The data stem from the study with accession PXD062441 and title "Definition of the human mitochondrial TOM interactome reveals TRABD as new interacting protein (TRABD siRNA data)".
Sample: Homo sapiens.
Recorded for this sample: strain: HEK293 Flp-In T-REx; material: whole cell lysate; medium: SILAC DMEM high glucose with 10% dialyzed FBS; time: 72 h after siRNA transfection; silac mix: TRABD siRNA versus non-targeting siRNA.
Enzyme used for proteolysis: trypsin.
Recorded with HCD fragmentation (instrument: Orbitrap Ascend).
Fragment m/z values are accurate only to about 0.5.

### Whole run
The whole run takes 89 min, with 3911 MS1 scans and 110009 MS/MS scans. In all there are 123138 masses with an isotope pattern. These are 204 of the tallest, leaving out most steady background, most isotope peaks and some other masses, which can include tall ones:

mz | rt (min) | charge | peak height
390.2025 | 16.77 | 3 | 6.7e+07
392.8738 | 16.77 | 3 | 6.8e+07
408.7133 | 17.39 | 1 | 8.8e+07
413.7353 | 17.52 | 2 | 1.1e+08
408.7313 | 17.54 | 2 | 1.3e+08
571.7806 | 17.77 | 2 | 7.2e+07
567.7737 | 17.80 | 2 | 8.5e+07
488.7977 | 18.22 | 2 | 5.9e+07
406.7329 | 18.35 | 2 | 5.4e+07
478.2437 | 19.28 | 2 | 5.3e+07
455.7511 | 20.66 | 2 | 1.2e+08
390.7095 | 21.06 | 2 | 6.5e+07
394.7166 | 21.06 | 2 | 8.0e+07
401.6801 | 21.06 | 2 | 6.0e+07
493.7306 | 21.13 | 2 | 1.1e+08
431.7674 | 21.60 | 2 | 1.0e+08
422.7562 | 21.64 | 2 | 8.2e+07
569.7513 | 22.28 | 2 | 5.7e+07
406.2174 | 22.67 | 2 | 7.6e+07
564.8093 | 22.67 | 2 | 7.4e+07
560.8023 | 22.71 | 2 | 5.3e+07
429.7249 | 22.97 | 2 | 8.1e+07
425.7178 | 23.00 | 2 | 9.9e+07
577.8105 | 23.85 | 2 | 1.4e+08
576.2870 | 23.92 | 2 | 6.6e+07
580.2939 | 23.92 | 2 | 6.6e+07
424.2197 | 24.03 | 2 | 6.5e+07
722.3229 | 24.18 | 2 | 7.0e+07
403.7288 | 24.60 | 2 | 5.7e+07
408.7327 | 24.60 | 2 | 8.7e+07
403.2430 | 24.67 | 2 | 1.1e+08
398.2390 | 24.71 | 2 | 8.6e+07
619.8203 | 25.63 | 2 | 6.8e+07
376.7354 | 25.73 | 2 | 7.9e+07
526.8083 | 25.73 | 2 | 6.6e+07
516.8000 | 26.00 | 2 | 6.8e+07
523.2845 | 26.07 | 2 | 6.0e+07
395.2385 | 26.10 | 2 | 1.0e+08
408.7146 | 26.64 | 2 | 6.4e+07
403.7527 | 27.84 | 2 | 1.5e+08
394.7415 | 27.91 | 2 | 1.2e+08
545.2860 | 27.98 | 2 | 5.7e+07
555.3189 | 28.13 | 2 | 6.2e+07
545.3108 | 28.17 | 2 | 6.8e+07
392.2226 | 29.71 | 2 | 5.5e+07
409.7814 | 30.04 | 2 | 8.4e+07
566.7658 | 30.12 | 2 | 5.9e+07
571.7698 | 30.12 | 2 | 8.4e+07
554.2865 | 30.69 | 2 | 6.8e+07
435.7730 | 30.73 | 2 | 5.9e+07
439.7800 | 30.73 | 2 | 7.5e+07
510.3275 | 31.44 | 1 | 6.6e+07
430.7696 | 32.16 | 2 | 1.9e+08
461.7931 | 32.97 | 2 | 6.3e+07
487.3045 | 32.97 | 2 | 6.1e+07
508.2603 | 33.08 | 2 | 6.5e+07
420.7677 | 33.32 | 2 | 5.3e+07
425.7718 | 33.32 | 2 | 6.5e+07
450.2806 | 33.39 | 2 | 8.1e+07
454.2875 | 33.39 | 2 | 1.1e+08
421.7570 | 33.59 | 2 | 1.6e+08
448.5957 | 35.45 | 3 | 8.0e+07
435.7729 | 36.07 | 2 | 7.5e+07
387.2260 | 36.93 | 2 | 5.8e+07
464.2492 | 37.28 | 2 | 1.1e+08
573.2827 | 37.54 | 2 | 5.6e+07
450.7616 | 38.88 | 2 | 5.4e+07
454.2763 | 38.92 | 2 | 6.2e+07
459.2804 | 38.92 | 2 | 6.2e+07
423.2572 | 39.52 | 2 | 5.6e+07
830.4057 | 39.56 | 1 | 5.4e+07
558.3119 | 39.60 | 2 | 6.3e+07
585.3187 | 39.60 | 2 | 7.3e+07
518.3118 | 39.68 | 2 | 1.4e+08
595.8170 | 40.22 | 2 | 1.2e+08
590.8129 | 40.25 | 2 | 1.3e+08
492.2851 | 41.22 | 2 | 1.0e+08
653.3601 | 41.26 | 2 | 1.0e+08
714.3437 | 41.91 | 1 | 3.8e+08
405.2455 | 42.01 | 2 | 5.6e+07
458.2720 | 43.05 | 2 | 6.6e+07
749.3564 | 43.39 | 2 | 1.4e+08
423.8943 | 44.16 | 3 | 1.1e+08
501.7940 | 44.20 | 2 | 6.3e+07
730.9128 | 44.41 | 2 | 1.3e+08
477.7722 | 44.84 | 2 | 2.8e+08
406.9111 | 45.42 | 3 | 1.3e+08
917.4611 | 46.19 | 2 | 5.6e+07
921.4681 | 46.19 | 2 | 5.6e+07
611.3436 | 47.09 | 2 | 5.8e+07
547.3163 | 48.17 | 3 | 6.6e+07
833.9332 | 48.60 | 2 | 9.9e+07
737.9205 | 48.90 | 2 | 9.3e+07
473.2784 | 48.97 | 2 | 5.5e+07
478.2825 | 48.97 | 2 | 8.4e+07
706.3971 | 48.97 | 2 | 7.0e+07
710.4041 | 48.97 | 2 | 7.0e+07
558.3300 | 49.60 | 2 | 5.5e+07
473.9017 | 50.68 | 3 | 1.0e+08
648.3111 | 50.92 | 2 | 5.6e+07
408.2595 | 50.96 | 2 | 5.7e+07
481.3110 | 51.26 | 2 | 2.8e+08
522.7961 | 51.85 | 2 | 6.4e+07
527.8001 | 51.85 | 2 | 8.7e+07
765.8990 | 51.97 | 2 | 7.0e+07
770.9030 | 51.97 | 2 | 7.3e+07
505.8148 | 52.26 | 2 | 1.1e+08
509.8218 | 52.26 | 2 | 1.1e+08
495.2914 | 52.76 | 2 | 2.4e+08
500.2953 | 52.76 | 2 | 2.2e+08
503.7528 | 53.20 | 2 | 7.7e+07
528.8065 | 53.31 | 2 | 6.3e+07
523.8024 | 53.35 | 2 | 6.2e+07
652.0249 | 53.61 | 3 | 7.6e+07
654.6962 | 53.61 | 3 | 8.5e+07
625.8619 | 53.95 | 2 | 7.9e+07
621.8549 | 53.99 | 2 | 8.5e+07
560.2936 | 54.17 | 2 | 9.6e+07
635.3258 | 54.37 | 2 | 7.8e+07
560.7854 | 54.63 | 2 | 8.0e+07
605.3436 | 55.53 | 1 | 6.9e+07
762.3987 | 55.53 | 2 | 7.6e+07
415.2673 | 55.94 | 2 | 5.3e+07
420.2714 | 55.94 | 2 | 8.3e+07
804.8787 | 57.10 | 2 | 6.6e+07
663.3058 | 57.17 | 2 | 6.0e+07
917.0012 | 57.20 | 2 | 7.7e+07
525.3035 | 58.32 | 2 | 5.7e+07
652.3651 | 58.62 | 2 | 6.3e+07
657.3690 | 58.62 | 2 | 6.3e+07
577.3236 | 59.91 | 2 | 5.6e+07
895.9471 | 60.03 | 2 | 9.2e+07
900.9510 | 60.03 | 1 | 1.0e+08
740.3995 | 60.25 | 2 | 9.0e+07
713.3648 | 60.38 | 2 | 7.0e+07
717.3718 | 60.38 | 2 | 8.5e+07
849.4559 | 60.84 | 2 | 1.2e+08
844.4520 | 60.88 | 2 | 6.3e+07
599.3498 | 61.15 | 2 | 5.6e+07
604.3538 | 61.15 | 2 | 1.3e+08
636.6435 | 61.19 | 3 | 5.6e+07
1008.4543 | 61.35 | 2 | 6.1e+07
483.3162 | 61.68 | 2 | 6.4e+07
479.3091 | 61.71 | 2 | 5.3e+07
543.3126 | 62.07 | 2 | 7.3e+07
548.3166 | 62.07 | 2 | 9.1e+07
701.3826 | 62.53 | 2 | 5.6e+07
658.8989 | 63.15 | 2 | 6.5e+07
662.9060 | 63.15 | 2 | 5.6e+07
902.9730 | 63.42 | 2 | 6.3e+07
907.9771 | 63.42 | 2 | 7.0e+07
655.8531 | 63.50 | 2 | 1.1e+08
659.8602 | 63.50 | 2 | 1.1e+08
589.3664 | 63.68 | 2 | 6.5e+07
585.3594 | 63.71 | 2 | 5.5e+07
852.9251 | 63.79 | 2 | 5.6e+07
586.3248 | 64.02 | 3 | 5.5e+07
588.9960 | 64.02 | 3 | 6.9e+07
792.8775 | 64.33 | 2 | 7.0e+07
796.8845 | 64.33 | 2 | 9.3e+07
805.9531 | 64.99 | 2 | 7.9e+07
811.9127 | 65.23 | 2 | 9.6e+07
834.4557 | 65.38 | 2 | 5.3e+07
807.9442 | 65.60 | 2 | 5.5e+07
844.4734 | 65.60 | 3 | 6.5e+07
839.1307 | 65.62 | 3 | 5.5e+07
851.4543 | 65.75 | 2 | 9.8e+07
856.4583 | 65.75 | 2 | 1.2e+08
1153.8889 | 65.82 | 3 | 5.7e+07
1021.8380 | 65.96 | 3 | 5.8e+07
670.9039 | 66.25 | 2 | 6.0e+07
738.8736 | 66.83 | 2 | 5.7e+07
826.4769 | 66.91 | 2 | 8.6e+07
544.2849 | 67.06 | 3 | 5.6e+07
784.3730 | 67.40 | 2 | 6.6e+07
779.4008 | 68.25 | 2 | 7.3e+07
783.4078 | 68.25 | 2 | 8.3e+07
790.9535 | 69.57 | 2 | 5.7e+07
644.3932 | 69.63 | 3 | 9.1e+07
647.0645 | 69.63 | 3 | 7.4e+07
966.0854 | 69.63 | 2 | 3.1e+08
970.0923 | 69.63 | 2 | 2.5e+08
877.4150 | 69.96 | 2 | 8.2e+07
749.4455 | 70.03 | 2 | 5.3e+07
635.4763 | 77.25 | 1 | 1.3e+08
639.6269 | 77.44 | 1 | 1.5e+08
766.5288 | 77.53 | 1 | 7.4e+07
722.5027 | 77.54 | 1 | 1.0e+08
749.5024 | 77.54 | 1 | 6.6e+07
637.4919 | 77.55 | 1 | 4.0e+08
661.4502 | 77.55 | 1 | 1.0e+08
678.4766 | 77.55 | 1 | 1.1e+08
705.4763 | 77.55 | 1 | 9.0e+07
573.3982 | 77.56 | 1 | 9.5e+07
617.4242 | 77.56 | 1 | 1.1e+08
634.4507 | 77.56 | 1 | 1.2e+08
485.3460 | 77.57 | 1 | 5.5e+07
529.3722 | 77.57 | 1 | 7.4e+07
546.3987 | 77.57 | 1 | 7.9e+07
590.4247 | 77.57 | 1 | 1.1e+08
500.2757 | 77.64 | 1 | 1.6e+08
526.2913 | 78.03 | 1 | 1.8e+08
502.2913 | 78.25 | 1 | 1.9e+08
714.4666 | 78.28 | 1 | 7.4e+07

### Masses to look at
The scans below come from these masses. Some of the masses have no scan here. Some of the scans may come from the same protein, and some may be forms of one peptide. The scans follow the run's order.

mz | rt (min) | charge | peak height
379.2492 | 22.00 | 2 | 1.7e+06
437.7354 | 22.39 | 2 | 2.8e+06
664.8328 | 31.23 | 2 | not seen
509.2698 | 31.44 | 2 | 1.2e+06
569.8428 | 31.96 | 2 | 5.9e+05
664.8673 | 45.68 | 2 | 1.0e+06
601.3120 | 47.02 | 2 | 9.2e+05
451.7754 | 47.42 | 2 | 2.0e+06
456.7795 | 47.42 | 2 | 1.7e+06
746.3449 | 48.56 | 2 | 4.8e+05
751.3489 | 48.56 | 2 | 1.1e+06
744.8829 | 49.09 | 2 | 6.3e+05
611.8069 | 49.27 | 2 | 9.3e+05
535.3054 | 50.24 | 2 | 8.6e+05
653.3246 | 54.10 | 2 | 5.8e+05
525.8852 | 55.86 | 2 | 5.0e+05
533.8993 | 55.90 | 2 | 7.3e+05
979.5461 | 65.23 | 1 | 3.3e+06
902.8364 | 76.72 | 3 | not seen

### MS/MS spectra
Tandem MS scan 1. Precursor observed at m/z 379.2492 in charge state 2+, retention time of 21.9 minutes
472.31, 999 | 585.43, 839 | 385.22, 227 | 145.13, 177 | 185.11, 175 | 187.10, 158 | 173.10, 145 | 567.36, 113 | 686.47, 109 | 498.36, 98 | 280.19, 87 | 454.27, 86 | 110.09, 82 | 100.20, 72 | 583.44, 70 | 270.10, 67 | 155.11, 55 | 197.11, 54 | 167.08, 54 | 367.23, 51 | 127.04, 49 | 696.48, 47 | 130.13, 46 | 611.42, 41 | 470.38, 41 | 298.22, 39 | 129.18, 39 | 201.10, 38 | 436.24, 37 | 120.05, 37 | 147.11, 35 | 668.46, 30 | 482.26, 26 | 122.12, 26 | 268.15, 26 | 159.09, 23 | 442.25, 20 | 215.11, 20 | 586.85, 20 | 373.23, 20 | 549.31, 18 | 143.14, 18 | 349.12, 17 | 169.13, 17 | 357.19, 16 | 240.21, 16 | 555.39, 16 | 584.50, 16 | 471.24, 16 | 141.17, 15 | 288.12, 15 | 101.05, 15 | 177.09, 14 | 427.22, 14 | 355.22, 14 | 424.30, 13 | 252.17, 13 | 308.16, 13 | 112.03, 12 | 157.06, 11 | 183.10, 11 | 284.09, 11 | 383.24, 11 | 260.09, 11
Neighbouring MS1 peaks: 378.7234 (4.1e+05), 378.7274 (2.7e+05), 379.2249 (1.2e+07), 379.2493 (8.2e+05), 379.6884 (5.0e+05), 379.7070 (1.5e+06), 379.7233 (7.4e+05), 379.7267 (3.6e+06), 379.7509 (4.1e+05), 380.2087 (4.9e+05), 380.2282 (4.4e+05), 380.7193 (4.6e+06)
Peak annotations:
y4	472.31
y5 +L	585.43
y6 +T	686.47
b2 +AT	173.10
b5 +LAL	470.38
b6 +L	583.44
y6-H2O	668.46
b2-H2O	155.11
b3-H2O	268.15
a2	145.13
b5 13C	471.24
b6 13C	584.50
Candidates: {"ATLALLR": 0.99}

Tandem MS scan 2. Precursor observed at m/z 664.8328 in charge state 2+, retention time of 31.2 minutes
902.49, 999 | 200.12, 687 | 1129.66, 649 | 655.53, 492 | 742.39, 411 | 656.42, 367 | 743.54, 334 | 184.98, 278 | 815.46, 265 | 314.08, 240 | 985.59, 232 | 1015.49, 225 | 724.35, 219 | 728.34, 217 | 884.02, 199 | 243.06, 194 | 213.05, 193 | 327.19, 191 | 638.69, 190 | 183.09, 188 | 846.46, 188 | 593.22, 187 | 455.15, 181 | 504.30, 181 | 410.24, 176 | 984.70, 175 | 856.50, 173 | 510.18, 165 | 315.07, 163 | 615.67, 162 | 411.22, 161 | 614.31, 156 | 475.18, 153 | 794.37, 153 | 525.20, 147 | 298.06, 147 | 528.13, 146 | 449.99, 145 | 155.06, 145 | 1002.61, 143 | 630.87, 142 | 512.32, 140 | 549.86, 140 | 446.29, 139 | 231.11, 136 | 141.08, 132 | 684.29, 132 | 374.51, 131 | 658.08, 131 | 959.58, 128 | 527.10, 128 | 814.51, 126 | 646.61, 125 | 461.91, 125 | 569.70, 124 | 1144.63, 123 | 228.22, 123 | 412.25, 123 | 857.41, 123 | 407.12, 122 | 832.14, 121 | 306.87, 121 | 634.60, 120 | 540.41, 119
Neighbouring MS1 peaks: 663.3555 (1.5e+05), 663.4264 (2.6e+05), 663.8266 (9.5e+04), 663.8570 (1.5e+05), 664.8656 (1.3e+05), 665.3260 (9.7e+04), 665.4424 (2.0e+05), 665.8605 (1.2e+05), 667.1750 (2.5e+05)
Peak annotations:
y1 +R(+10)	184.98
y2 +L	298.06
y5 +ANM	614.31
y6 +N	728.34
y7 +S	815.46
y8 +S	902.49
y9 +I	1015.49
y10 +N	1129.66
b2 +AQ	200.12
b3 +N	314.08
b11	1144.63
y4-H2O	525.20
b2-NH3	183.09
b4-NH3	410.24
parent-H2O 2+	655.53
Candidates: {"AQNISSNANMLR(+10)": 0.99}

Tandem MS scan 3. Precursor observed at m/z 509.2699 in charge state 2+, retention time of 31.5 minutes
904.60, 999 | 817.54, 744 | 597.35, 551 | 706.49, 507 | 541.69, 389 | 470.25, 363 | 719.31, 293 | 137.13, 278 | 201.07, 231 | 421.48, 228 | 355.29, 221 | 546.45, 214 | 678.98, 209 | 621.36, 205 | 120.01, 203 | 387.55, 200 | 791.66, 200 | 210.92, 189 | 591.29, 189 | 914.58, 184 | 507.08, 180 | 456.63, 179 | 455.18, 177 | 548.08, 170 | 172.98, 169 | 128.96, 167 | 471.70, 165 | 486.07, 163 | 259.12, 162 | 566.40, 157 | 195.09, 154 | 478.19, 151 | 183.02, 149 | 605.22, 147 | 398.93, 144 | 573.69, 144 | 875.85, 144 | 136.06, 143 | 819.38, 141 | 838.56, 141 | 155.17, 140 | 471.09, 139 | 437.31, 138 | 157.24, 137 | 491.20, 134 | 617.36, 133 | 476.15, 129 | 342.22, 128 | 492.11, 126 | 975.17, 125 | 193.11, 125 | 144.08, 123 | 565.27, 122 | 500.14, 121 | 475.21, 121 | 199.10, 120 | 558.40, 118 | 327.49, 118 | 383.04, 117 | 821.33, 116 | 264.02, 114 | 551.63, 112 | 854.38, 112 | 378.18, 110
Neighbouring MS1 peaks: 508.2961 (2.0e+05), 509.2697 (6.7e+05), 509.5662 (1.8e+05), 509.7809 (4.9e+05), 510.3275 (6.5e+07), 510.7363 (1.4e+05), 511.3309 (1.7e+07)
Peak annotations:
y1 +K(+8)	155.17
y5	597.35
y7 +GY	817.54
y8 +S	904.60
b2 +LS	201.07
y1-H2O	137.13
imm Y	136.06
Candidates: {"LSGYEEALK(+8)": 0.95}

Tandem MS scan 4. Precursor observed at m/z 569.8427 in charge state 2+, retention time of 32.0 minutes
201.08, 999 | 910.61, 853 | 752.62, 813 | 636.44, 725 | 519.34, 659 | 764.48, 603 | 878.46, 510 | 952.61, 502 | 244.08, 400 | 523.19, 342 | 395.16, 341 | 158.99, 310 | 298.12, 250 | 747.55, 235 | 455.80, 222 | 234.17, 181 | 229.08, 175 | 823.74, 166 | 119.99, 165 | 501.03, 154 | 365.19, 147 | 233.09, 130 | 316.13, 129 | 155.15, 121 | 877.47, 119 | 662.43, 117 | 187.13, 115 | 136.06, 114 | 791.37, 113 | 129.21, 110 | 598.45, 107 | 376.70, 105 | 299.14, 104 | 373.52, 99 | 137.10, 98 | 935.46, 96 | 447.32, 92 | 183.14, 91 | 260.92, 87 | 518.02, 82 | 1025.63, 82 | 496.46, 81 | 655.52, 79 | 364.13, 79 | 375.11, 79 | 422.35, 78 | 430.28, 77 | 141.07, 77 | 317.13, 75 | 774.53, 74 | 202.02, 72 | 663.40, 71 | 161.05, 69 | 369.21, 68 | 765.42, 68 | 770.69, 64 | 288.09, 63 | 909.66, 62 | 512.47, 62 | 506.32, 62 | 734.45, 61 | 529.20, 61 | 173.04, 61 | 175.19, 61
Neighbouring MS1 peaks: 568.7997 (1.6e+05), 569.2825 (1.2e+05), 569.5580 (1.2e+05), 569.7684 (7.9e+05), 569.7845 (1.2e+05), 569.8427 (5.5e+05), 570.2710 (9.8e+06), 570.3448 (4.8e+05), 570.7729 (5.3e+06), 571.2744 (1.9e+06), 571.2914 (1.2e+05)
Peak annotations:
y1 +K(+8)	155.15
y3 +PL	365.19
y4 +G	422.35
y5 +P	519.34
y6 +K(+8)	655.52
y7 +P	752.62
y7 2+	376.70
y9 +SA	910.61
y9 2+	455.80
y10 2+ +I	512.47
b2 +DI	229.08
b3 +S	316.13
b8	774.53
y7-H2O	734.45
b3-H2O	298.12
b4-H2O	369.21
a2	201.08
a3	288.09
Candidates: {"DISAPK(+8)PGPLK(+8)": 0.99}

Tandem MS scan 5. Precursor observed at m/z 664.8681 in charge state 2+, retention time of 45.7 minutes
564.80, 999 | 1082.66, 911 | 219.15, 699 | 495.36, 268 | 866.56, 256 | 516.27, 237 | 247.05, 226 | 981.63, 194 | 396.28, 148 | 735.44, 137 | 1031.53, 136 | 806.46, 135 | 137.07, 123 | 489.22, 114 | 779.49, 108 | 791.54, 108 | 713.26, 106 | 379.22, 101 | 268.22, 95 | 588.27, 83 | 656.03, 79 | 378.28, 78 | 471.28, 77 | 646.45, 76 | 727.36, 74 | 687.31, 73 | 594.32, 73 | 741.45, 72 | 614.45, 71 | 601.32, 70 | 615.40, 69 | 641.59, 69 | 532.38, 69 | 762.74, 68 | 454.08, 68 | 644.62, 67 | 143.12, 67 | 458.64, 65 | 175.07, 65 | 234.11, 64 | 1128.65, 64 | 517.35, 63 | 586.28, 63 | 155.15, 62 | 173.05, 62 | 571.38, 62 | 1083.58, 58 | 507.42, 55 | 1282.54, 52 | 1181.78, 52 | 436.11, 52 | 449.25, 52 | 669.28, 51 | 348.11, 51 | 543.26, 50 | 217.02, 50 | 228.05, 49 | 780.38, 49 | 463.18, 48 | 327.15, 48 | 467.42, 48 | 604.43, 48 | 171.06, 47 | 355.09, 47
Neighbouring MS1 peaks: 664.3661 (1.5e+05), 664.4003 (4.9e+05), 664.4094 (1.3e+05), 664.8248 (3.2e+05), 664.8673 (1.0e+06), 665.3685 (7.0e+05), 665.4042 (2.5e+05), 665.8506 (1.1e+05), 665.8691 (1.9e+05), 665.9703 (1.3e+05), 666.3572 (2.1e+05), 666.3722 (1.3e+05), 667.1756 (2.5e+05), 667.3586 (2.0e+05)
Peak annotations:
y1 +K(+8)	155.15
y2 +L	268.22
y3 +Q	396.28
y4 +V	495.36
y5 +V	594.32
y7 +NA	779.49
y8 +S	866.56
y9 +D	981.63
y10 +T	1082.66
y11 +V	1181.78
b2 +FV	247.05
b3 +T	348.11
b4 +D	463.18
b7 +SNA	735.44
y1-H2O	137.07
y3-H2O	378.28
y3-NH3	379.22
b5-H2O	532.38
a2	219.15
a8	806.46
parent-H2O 2+	656.03
y7 13C	780.38
y10 13C	1083.58
Candidates: {"FVTDSNAVVQLK(+8)": 0.99}

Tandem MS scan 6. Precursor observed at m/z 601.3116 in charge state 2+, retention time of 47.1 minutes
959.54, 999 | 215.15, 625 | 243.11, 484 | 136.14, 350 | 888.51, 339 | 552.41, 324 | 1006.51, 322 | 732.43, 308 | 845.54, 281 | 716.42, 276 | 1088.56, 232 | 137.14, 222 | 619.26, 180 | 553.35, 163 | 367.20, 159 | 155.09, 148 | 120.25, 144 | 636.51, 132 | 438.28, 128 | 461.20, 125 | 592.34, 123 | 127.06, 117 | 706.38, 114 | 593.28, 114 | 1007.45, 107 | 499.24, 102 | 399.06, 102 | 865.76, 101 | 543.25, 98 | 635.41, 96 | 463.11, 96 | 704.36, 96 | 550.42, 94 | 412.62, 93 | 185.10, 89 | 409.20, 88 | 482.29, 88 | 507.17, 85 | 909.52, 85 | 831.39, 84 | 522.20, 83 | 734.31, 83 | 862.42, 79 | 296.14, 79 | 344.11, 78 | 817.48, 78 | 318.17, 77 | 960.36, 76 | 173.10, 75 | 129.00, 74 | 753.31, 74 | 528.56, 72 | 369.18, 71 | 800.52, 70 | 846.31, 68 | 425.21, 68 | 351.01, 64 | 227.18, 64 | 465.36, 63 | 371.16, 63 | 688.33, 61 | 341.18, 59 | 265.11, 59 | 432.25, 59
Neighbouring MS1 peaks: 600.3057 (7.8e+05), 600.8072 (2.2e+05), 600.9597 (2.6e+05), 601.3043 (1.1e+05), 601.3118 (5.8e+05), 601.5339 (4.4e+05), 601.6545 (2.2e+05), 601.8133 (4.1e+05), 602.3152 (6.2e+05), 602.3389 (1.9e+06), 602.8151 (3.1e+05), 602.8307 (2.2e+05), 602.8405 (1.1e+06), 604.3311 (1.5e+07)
Peak annotations:
y1 +K(+8)	155.09
y3 +LV	367.20
y4 +D	482.29
y5 +A	553.35
y6 +Y	716.42
y7 +D	831.39
y8 +G	888.51
y9 +A	959.54
y10 +E	1088.56
b2 +LE	243.11
b4 +AG	371.16
y4-NH3	465.36
b3-H2O	296.14
b8-H2O	817.48
a2	215.15
parent-H2O 2+	592.34
imm Y	136.14
y9 13C	960.36
Candidates: {"LEAGDYADLVK(+8)": 0.99}

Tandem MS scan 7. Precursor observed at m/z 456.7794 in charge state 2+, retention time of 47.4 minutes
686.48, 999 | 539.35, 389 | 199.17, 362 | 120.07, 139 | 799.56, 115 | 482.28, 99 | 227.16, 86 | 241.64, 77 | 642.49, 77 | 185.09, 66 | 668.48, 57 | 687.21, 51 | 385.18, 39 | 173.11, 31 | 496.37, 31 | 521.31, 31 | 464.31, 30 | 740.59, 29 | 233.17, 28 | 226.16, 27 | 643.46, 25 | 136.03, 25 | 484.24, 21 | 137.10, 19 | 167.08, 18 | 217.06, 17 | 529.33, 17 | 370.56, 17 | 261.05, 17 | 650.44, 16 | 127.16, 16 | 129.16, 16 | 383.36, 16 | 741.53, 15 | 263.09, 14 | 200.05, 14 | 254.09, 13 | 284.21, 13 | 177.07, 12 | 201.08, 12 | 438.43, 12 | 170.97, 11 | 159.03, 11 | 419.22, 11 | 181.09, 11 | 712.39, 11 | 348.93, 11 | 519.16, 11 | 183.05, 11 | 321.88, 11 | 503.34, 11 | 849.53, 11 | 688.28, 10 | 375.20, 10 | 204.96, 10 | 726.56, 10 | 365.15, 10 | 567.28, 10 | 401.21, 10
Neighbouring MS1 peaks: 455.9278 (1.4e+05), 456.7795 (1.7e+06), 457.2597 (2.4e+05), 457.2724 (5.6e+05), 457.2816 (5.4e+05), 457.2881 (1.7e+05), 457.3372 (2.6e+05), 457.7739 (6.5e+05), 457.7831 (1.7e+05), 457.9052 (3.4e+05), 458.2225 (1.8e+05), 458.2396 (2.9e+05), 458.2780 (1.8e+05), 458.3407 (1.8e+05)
Peak annotations:
y1 +R(+10)	185.09
y3 +TV	385.18
y4 +P	482.28
y4 2+	241.64
y5 +G	539.35
y6 +F	686.48
y7 +L	799.56
b2 +LL	227.16
y4-H2O	464.31
y5-H2O	521.31
y6-H2O	668.48
a2	199.17
imm F	120.07
Candidates: {"LLFGPTVR(+10)": 0.99}

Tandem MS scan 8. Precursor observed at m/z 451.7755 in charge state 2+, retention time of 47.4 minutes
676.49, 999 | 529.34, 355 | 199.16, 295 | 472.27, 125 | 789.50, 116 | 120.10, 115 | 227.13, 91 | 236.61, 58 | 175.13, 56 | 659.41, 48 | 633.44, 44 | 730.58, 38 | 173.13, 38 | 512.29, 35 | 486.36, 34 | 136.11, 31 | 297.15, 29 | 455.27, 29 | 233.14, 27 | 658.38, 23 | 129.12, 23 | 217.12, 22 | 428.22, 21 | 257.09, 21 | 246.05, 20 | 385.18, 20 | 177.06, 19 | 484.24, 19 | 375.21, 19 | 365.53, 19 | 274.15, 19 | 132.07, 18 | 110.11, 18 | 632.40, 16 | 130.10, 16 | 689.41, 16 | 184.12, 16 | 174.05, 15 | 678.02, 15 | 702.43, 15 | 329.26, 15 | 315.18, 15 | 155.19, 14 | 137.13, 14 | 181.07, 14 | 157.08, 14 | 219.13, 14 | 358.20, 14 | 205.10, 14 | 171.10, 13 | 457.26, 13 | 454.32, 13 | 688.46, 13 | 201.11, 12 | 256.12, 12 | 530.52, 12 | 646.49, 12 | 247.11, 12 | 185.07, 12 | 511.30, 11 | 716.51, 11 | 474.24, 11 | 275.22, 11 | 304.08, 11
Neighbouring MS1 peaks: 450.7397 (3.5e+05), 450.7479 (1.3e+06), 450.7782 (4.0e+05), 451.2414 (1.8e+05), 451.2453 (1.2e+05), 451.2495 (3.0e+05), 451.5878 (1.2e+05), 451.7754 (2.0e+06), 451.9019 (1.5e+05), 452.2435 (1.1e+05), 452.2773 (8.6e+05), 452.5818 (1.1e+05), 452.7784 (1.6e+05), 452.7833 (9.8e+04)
Against scan 7, this peptide measures about 10.01 Da lighter. The peaks in common include scan 7's b2. Moved by the same mass, divided by the ion's charge: that scan's y1 to 175.13, y4 to 472.27, y4 2+ to 236.61, y5 to 529.34, y6 to 676.49.
Peak annotations:
y1 +R	175.13
y4 +PTV	472.27
y4 2+	236.61
y5 +G	529.34
y6 +F	676.49
y7 +L	789.50
b2 +LL	227.13
y2-NH3	257.09
y4-NH3	455.27
y5-NH3	512.29
y6-H2O	658.38
y6-NH3	659.41
a2	199.16
imm F	120.10
y5 13C	530.52
Candidates: {"LLFGPTVR": 0.99}

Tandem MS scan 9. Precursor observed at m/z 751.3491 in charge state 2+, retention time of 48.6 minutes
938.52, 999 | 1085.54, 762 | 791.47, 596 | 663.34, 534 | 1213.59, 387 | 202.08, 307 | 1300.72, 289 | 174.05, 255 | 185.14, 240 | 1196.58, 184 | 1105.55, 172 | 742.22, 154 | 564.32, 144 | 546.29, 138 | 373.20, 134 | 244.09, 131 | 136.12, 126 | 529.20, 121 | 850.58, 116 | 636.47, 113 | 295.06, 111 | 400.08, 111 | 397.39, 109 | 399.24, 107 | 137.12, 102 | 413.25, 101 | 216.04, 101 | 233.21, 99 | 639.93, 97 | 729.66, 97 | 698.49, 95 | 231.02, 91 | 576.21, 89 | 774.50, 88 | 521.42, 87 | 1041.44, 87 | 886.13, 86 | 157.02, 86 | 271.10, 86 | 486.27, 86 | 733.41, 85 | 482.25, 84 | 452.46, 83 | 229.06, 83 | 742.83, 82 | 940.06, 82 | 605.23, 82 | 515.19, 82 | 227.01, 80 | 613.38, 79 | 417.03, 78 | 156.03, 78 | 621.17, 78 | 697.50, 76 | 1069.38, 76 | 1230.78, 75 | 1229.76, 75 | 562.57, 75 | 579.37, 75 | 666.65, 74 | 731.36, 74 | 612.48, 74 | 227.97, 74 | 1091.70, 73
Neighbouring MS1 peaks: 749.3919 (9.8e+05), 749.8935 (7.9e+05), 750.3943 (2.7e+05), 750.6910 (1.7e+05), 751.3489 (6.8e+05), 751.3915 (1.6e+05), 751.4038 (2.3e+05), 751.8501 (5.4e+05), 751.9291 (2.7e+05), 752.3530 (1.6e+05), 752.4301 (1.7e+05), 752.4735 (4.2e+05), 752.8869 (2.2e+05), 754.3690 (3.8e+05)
Peak annotations:
y1 +R(+10)	185.14
y3 +VE	413.25
y4 +Y	576.21
y5 +S	663.34
y6 +Q	791.47
y7 +F	938.52
y8 +F	1085.54
y9 +Q	1213.59
y10 +S	1300.72
b2 +NS	202.08
b5 +SQF	564.32
y9-NH3	1196.58
b3-H2O	271.10
b4-H2O	399.24
b4-NH3	400.08
b5-H2O	546.29
a2	174.05
parent-H2O 2+	742.22
imm Y	136.12
Candidates: {"NSSQFFQSYVER(+10)": 0.99}

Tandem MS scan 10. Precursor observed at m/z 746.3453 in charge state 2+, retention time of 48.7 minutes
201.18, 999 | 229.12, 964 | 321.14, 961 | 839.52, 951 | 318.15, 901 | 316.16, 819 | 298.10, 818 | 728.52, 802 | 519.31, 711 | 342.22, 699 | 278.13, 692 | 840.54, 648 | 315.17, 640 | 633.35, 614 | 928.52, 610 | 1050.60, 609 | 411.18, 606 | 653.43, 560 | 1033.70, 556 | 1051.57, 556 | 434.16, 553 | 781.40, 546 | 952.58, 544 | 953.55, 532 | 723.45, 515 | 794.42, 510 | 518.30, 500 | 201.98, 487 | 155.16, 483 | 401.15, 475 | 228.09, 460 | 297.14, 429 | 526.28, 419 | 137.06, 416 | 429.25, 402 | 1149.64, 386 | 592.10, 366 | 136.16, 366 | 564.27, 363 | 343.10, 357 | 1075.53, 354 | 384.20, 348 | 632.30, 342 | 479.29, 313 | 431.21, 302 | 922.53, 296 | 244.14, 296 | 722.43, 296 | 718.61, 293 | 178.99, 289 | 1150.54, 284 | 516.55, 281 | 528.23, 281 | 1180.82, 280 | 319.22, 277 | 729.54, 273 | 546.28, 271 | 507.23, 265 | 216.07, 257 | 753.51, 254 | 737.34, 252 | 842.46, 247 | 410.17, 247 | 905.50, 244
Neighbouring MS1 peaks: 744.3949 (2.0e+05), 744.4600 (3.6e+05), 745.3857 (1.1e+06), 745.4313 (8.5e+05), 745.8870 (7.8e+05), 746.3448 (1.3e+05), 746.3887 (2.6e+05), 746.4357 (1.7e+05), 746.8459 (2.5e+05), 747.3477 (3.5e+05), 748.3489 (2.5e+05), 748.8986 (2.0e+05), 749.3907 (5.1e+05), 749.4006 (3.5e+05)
Against scan 9, this peptide measures about 10.01 Da lighter. Shared peaks include that scan's b5. Moved by the same mass: that scan's y5 to 653.43, y6 to 781.40, y7 to 928.52, y8 to 1075.53.
Peak annotations:
y5	653.43
y6 +Q	781.40
y7 +F	928.52
y8 +F	1075.53
b5	564.27
b7 +FQ	839.52
b5-H2O	546.28
parent-H2O 2+	737.34
imm Y	136.16
b7 13C	840.54
Candidates: {"NSSQFFQSYVER": 0.90}

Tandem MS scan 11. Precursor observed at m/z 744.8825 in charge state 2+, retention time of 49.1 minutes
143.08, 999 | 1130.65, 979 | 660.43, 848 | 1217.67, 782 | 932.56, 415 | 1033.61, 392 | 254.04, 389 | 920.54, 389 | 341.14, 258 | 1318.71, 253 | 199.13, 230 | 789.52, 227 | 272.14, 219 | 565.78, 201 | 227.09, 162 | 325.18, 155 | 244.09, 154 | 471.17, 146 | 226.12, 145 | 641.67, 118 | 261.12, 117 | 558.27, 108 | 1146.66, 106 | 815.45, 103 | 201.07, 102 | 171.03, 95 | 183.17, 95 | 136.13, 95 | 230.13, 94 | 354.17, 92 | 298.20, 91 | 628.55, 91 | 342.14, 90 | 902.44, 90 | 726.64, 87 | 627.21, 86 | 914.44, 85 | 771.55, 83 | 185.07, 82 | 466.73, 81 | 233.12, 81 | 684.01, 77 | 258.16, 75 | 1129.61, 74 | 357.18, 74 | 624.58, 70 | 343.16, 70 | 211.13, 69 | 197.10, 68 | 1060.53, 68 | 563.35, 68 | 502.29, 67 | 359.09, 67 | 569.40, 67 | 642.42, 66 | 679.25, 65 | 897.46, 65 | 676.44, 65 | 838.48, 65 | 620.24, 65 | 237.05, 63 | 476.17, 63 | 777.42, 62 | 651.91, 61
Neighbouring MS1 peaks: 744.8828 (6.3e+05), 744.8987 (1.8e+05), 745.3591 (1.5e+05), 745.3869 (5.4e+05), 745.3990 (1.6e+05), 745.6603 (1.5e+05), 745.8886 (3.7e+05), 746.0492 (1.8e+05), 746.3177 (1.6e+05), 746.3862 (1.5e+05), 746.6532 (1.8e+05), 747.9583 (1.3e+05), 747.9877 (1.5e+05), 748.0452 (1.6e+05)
Peak annotations:
y5	563.35
y6 +P	660.43
y7 +E	789.52
y8 +M	920.54
y9 +L	1033.61
y10 +P	1130.65
y10 2+	565.78
y11 +S	1217.67
y12 +T	1318.71
b1 +(cam)-I	171.03
b2 +T	272.14
b5 +SPL	569.40
y2-H2O	258.16
y7-H2O	771.55
y8-H2O	902.44
b3-H2O	341.14
a1	143.08
a2	244.09
Candidates: {"(cam)-ITSPLMEPSSIEK": 0.85}

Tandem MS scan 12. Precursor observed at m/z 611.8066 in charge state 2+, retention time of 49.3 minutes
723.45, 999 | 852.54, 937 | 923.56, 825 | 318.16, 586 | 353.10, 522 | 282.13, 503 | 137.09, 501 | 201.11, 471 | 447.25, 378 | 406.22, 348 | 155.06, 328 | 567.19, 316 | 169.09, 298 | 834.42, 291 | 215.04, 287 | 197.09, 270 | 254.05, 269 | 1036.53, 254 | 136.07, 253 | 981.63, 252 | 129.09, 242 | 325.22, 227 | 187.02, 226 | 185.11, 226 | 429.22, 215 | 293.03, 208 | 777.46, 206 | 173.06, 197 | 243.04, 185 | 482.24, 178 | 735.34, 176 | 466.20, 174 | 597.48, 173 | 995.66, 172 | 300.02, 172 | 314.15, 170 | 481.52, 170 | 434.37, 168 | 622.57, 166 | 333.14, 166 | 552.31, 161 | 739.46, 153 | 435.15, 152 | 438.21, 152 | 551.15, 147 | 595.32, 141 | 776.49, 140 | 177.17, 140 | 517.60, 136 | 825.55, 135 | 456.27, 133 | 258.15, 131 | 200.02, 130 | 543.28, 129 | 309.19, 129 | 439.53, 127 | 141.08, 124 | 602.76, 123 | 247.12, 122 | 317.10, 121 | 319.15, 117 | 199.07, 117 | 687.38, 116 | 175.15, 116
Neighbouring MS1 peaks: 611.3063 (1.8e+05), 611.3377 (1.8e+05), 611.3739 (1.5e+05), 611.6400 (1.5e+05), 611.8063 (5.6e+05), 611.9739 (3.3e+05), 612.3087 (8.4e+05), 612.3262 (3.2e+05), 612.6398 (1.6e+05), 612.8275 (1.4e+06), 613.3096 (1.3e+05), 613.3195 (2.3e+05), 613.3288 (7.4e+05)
Peak annotations:
y1 +K(+8)	155.06
y2 +Y	318.16
y3 +E	447.25
y5 +LY	723.45
y6 +E	852.54
y7 +A	923.56
y8 +L	1036.53
b2 +EG	187.02
b3 +L	300.02
b7	776.49
y1-H2O	137.09
y3-H2O	429.22
y6-H2O	834.42
b2-H2O	169.09
b3-H2O	282.13
b4-H2O	353.10
b5-H2O	482.24
b6-H2O	595.32
parent-H2O 2+	602.76
imm Y	136.07
Candidates: {"EGLAELYEYK(+8)": 0.99}

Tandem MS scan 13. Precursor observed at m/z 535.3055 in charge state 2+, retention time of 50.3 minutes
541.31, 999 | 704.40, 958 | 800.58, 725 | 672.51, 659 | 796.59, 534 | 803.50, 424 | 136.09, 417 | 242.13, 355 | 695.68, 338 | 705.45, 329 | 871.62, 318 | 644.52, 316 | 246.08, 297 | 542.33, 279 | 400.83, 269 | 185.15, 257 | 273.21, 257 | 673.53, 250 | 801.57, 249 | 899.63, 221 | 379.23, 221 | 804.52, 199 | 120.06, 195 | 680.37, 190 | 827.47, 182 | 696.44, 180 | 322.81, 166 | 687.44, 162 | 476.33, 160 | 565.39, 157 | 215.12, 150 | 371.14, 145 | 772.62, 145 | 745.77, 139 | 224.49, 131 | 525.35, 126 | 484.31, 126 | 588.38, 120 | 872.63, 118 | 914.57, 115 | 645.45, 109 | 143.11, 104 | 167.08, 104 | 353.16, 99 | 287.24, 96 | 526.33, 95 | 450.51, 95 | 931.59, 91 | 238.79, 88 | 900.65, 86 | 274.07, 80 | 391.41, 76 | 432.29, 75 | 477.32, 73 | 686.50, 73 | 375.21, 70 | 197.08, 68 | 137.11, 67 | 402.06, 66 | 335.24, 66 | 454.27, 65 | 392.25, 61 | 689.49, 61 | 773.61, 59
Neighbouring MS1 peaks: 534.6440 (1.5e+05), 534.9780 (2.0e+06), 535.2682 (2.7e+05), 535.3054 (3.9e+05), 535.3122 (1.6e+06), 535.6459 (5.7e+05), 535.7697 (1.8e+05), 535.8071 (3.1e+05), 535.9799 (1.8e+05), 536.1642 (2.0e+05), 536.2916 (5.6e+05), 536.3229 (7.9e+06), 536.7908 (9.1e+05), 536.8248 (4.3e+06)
Peak annotations:
y1 +R(+10)	185.15
y4 +VGL	454.27
y5 +A	525.35
y7 +GL	695.68
y8 +T	796.59
b3 +C(cam)LT	375.21
b4 +G	432.29
b8	772.62
a2	246.08
b8 13C	773.61
Candidates: {"C(cam)LTGLAVGLR(+10)": 0.80}

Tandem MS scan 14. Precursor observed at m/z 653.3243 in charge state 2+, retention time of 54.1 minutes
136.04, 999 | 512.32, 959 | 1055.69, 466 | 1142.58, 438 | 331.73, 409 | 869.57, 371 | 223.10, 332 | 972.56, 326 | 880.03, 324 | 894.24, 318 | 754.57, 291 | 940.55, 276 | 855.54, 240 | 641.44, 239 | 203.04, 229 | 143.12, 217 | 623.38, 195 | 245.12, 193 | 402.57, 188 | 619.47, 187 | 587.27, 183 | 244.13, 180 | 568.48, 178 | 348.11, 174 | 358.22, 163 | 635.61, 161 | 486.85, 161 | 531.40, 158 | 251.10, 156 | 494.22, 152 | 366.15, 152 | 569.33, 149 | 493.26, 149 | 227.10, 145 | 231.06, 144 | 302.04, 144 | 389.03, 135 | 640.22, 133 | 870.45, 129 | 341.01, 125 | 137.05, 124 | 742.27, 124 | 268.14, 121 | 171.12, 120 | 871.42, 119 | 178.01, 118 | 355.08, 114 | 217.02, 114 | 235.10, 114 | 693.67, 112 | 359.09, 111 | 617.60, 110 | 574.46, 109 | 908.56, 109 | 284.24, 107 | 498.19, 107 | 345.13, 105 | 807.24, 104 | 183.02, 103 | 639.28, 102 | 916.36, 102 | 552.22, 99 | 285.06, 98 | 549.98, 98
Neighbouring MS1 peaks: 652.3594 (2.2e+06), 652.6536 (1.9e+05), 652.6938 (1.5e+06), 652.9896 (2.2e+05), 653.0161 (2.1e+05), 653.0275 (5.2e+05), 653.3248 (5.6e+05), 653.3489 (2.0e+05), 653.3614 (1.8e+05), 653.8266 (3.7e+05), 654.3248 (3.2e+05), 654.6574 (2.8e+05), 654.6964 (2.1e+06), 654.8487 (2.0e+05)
Peak annotations:
y2 +LK(+8)	268.14
y4 +PF	512.32
y5 +E	641.44
y6 +I	754.57
y7 +D	869.57
y8 +A	940.55
y9 +D	1055.69
y10 +S	1142.58
b2 +YS	251.10
b3 +D	366.15
b5 +AD	552.22
y5-H2O	623.38
b3-H2O	348.11
a2	223.10
y7 13C	870.45
Candidates: {"YSDADIEPFLK(+8)": 0.99}

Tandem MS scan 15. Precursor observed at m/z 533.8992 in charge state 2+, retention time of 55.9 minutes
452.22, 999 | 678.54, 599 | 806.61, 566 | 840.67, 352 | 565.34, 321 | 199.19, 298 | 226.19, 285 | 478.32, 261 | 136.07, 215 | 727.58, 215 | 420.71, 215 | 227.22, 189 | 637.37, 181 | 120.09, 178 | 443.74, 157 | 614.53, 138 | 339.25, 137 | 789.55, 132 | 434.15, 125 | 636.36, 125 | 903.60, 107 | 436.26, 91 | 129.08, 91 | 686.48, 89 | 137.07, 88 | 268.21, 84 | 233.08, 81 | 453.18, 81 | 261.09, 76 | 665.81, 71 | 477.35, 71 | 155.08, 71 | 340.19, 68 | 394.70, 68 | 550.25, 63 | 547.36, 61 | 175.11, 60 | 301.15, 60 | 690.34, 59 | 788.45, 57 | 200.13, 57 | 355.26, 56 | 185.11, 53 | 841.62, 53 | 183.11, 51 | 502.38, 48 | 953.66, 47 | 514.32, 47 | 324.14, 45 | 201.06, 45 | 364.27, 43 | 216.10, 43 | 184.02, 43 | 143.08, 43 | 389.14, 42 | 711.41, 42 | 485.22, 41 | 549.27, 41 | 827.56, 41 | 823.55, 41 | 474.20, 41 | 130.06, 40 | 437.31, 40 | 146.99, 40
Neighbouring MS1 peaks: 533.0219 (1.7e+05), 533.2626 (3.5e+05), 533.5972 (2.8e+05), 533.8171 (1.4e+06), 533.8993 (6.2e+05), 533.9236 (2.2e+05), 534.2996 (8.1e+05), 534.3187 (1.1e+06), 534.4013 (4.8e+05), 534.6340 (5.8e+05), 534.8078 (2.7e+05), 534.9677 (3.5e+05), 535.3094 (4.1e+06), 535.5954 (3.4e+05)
Peak annotations:
y1 +K(+8)	155.08
y2 +I	268.21
y4 +PI	478.32
y5 +K(+8)	614.53
y6 +L	727.58
y7 +L	840.67
y8 +I	953.66
y8 2+	477.35
b2 +II	227.22
b6	686.48
y7-NH3	823.55
a2	199.19
y7 13C	841.62
Candidates: {"IILLK(+8)PIIK(+8)": 0.99}

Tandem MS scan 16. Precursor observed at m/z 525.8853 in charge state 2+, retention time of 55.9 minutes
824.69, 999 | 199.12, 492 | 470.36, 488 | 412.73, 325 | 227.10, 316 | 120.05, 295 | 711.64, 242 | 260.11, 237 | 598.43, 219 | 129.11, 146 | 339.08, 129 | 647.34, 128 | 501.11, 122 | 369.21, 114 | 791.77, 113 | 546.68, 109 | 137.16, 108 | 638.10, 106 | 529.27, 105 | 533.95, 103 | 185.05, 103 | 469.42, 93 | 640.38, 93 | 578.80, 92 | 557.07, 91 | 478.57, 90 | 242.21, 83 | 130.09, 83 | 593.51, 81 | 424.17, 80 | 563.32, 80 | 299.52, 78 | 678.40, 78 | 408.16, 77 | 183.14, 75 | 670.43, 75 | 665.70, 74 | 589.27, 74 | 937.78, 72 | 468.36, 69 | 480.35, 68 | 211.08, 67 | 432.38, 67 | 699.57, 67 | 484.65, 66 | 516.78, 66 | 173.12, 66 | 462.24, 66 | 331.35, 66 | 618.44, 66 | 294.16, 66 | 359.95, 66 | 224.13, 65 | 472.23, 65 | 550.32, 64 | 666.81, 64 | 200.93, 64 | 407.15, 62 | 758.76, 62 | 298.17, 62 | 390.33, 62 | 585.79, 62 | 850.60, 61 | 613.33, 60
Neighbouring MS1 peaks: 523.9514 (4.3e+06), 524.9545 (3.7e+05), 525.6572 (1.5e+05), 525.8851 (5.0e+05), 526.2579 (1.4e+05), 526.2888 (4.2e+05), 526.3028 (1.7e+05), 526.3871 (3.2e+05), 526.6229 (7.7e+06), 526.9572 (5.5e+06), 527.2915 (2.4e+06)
Compared with scan 15, the neutral mass is about 16.03 Da lighter. Recurring here: that scan's b2. Shifted by that mass, divided by the ion's charge: that scan's y5 to 598.43, y6 to 711.64, y7 to 824.69, y8 to 937.78, y8 2+ to 469.42.
Peak annotations:
y2 +IK	260.11
y4 +PI	470.36
y5 +K	598.43
y6 +L	711.64
y7 +L	824.69
y7 2+	412.73
y8 +I	937.78
y8 2+	469.42
b2 +II	227.10
b6	678.40
b7 +I	791.77
y1-H2O	129.11
y2-H2O	242.21
b5-H2O	563.32
a2	199.12
Candidates: {"IILLKPIIK": 0.99}

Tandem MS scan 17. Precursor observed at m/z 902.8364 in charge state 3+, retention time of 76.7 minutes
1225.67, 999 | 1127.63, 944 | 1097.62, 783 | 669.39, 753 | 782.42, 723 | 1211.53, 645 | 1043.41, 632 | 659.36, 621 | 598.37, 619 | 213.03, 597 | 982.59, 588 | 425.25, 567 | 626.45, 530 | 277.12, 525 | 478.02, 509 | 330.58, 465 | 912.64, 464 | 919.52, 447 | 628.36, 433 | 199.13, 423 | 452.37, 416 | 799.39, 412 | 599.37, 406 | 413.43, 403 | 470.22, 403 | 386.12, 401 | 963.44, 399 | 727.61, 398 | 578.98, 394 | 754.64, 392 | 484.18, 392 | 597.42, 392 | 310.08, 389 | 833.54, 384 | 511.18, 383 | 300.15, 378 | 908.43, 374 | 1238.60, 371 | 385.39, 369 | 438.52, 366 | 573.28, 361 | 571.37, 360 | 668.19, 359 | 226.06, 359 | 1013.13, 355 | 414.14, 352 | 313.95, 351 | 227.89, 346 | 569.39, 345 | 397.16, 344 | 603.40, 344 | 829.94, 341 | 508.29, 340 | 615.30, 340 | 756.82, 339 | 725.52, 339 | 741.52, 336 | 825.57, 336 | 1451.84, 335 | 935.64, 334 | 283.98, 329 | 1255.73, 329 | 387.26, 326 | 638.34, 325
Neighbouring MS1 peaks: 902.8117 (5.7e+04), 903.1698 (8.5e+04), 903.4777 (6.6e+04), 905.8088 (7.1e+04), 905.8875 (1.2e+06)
Peak annotations:
y6	598.37
y7 +A	669.39
y8 +L	782.42
y10 +SL	982.59
y11 +D	1097.62
y12 +Q	1225.67
y14 +LL	1451.84
b6	659.36
b12	1255.73
b14 2+ +LL	741.52
b4-H2O	414.14
Candidates: {"SDQTNILSALLVLLQDSLLATASSPK(+8)": 0.90}

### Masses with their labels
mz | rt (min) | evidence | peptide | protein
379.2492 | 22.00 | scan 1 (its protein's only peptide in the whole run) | ATLALLR | CCDC183 (rests on one peptide)
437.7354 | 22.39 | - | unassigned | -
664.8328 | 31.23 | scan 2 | AQNISSNANMLR(+10) | CKAP5
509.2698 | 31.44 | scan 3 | LSGYEEALK(+8) | CKAP5
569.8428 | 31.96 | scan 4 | DISAPK(+8)PGPLK(+8) | CKAP5
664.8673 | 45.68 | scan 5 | FVTDSNAVVQLK(+8) | CKAP5
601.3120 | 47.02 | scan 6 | LEAGDYADLVK(+8) | CKAP5
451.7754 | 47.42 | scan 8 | LLFGPTVR | MRPS2
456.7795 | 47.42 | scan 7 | LLFGPTVR(+10) | MRPS2
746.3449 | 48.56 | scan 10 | NSSQFFQSYVER | CKAP5
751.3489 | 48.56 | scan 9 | NSSQFFQSYVER(+10) | CKAP5
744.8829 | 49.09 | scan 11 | (cam)-ITSPLMEPSSIEK | PSMA5
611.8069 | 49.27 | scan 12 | EGLAELYEYK(+8) | CKAP5
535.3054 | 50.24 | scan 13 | C(cam)LTGLAVGLR(+10) (uncertain) | CKAP5, if the peptide is right
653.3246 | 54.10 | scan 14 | YSDADIEPFLK(+8) | CKAP5
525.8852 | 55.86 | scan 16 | IILLKPIIK | CKAP5
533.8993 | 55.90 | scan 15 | IILLK(+8)PIIK(+8) | CKAP5
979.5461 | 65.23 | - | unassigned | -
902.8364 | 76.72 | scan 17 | SDQTNILSALLVLLQDSLLATASSPK(+8) | CKAP5

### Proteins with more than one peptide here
- Scans 2, 3, 4, 5, 6, 9, 10, 12, 14, 15, 16 and 17: 10 peptides of Cytoskeleton-associated protein 5 (CKAP5, Q14008). These scans cover residues 25-33, 56-67, 159-167, 312-322, 534-544, 1442-1453, 1679-1704, 1848-1857 and 1860-1882 of its 2032 residues. Scan 13 may belong here too.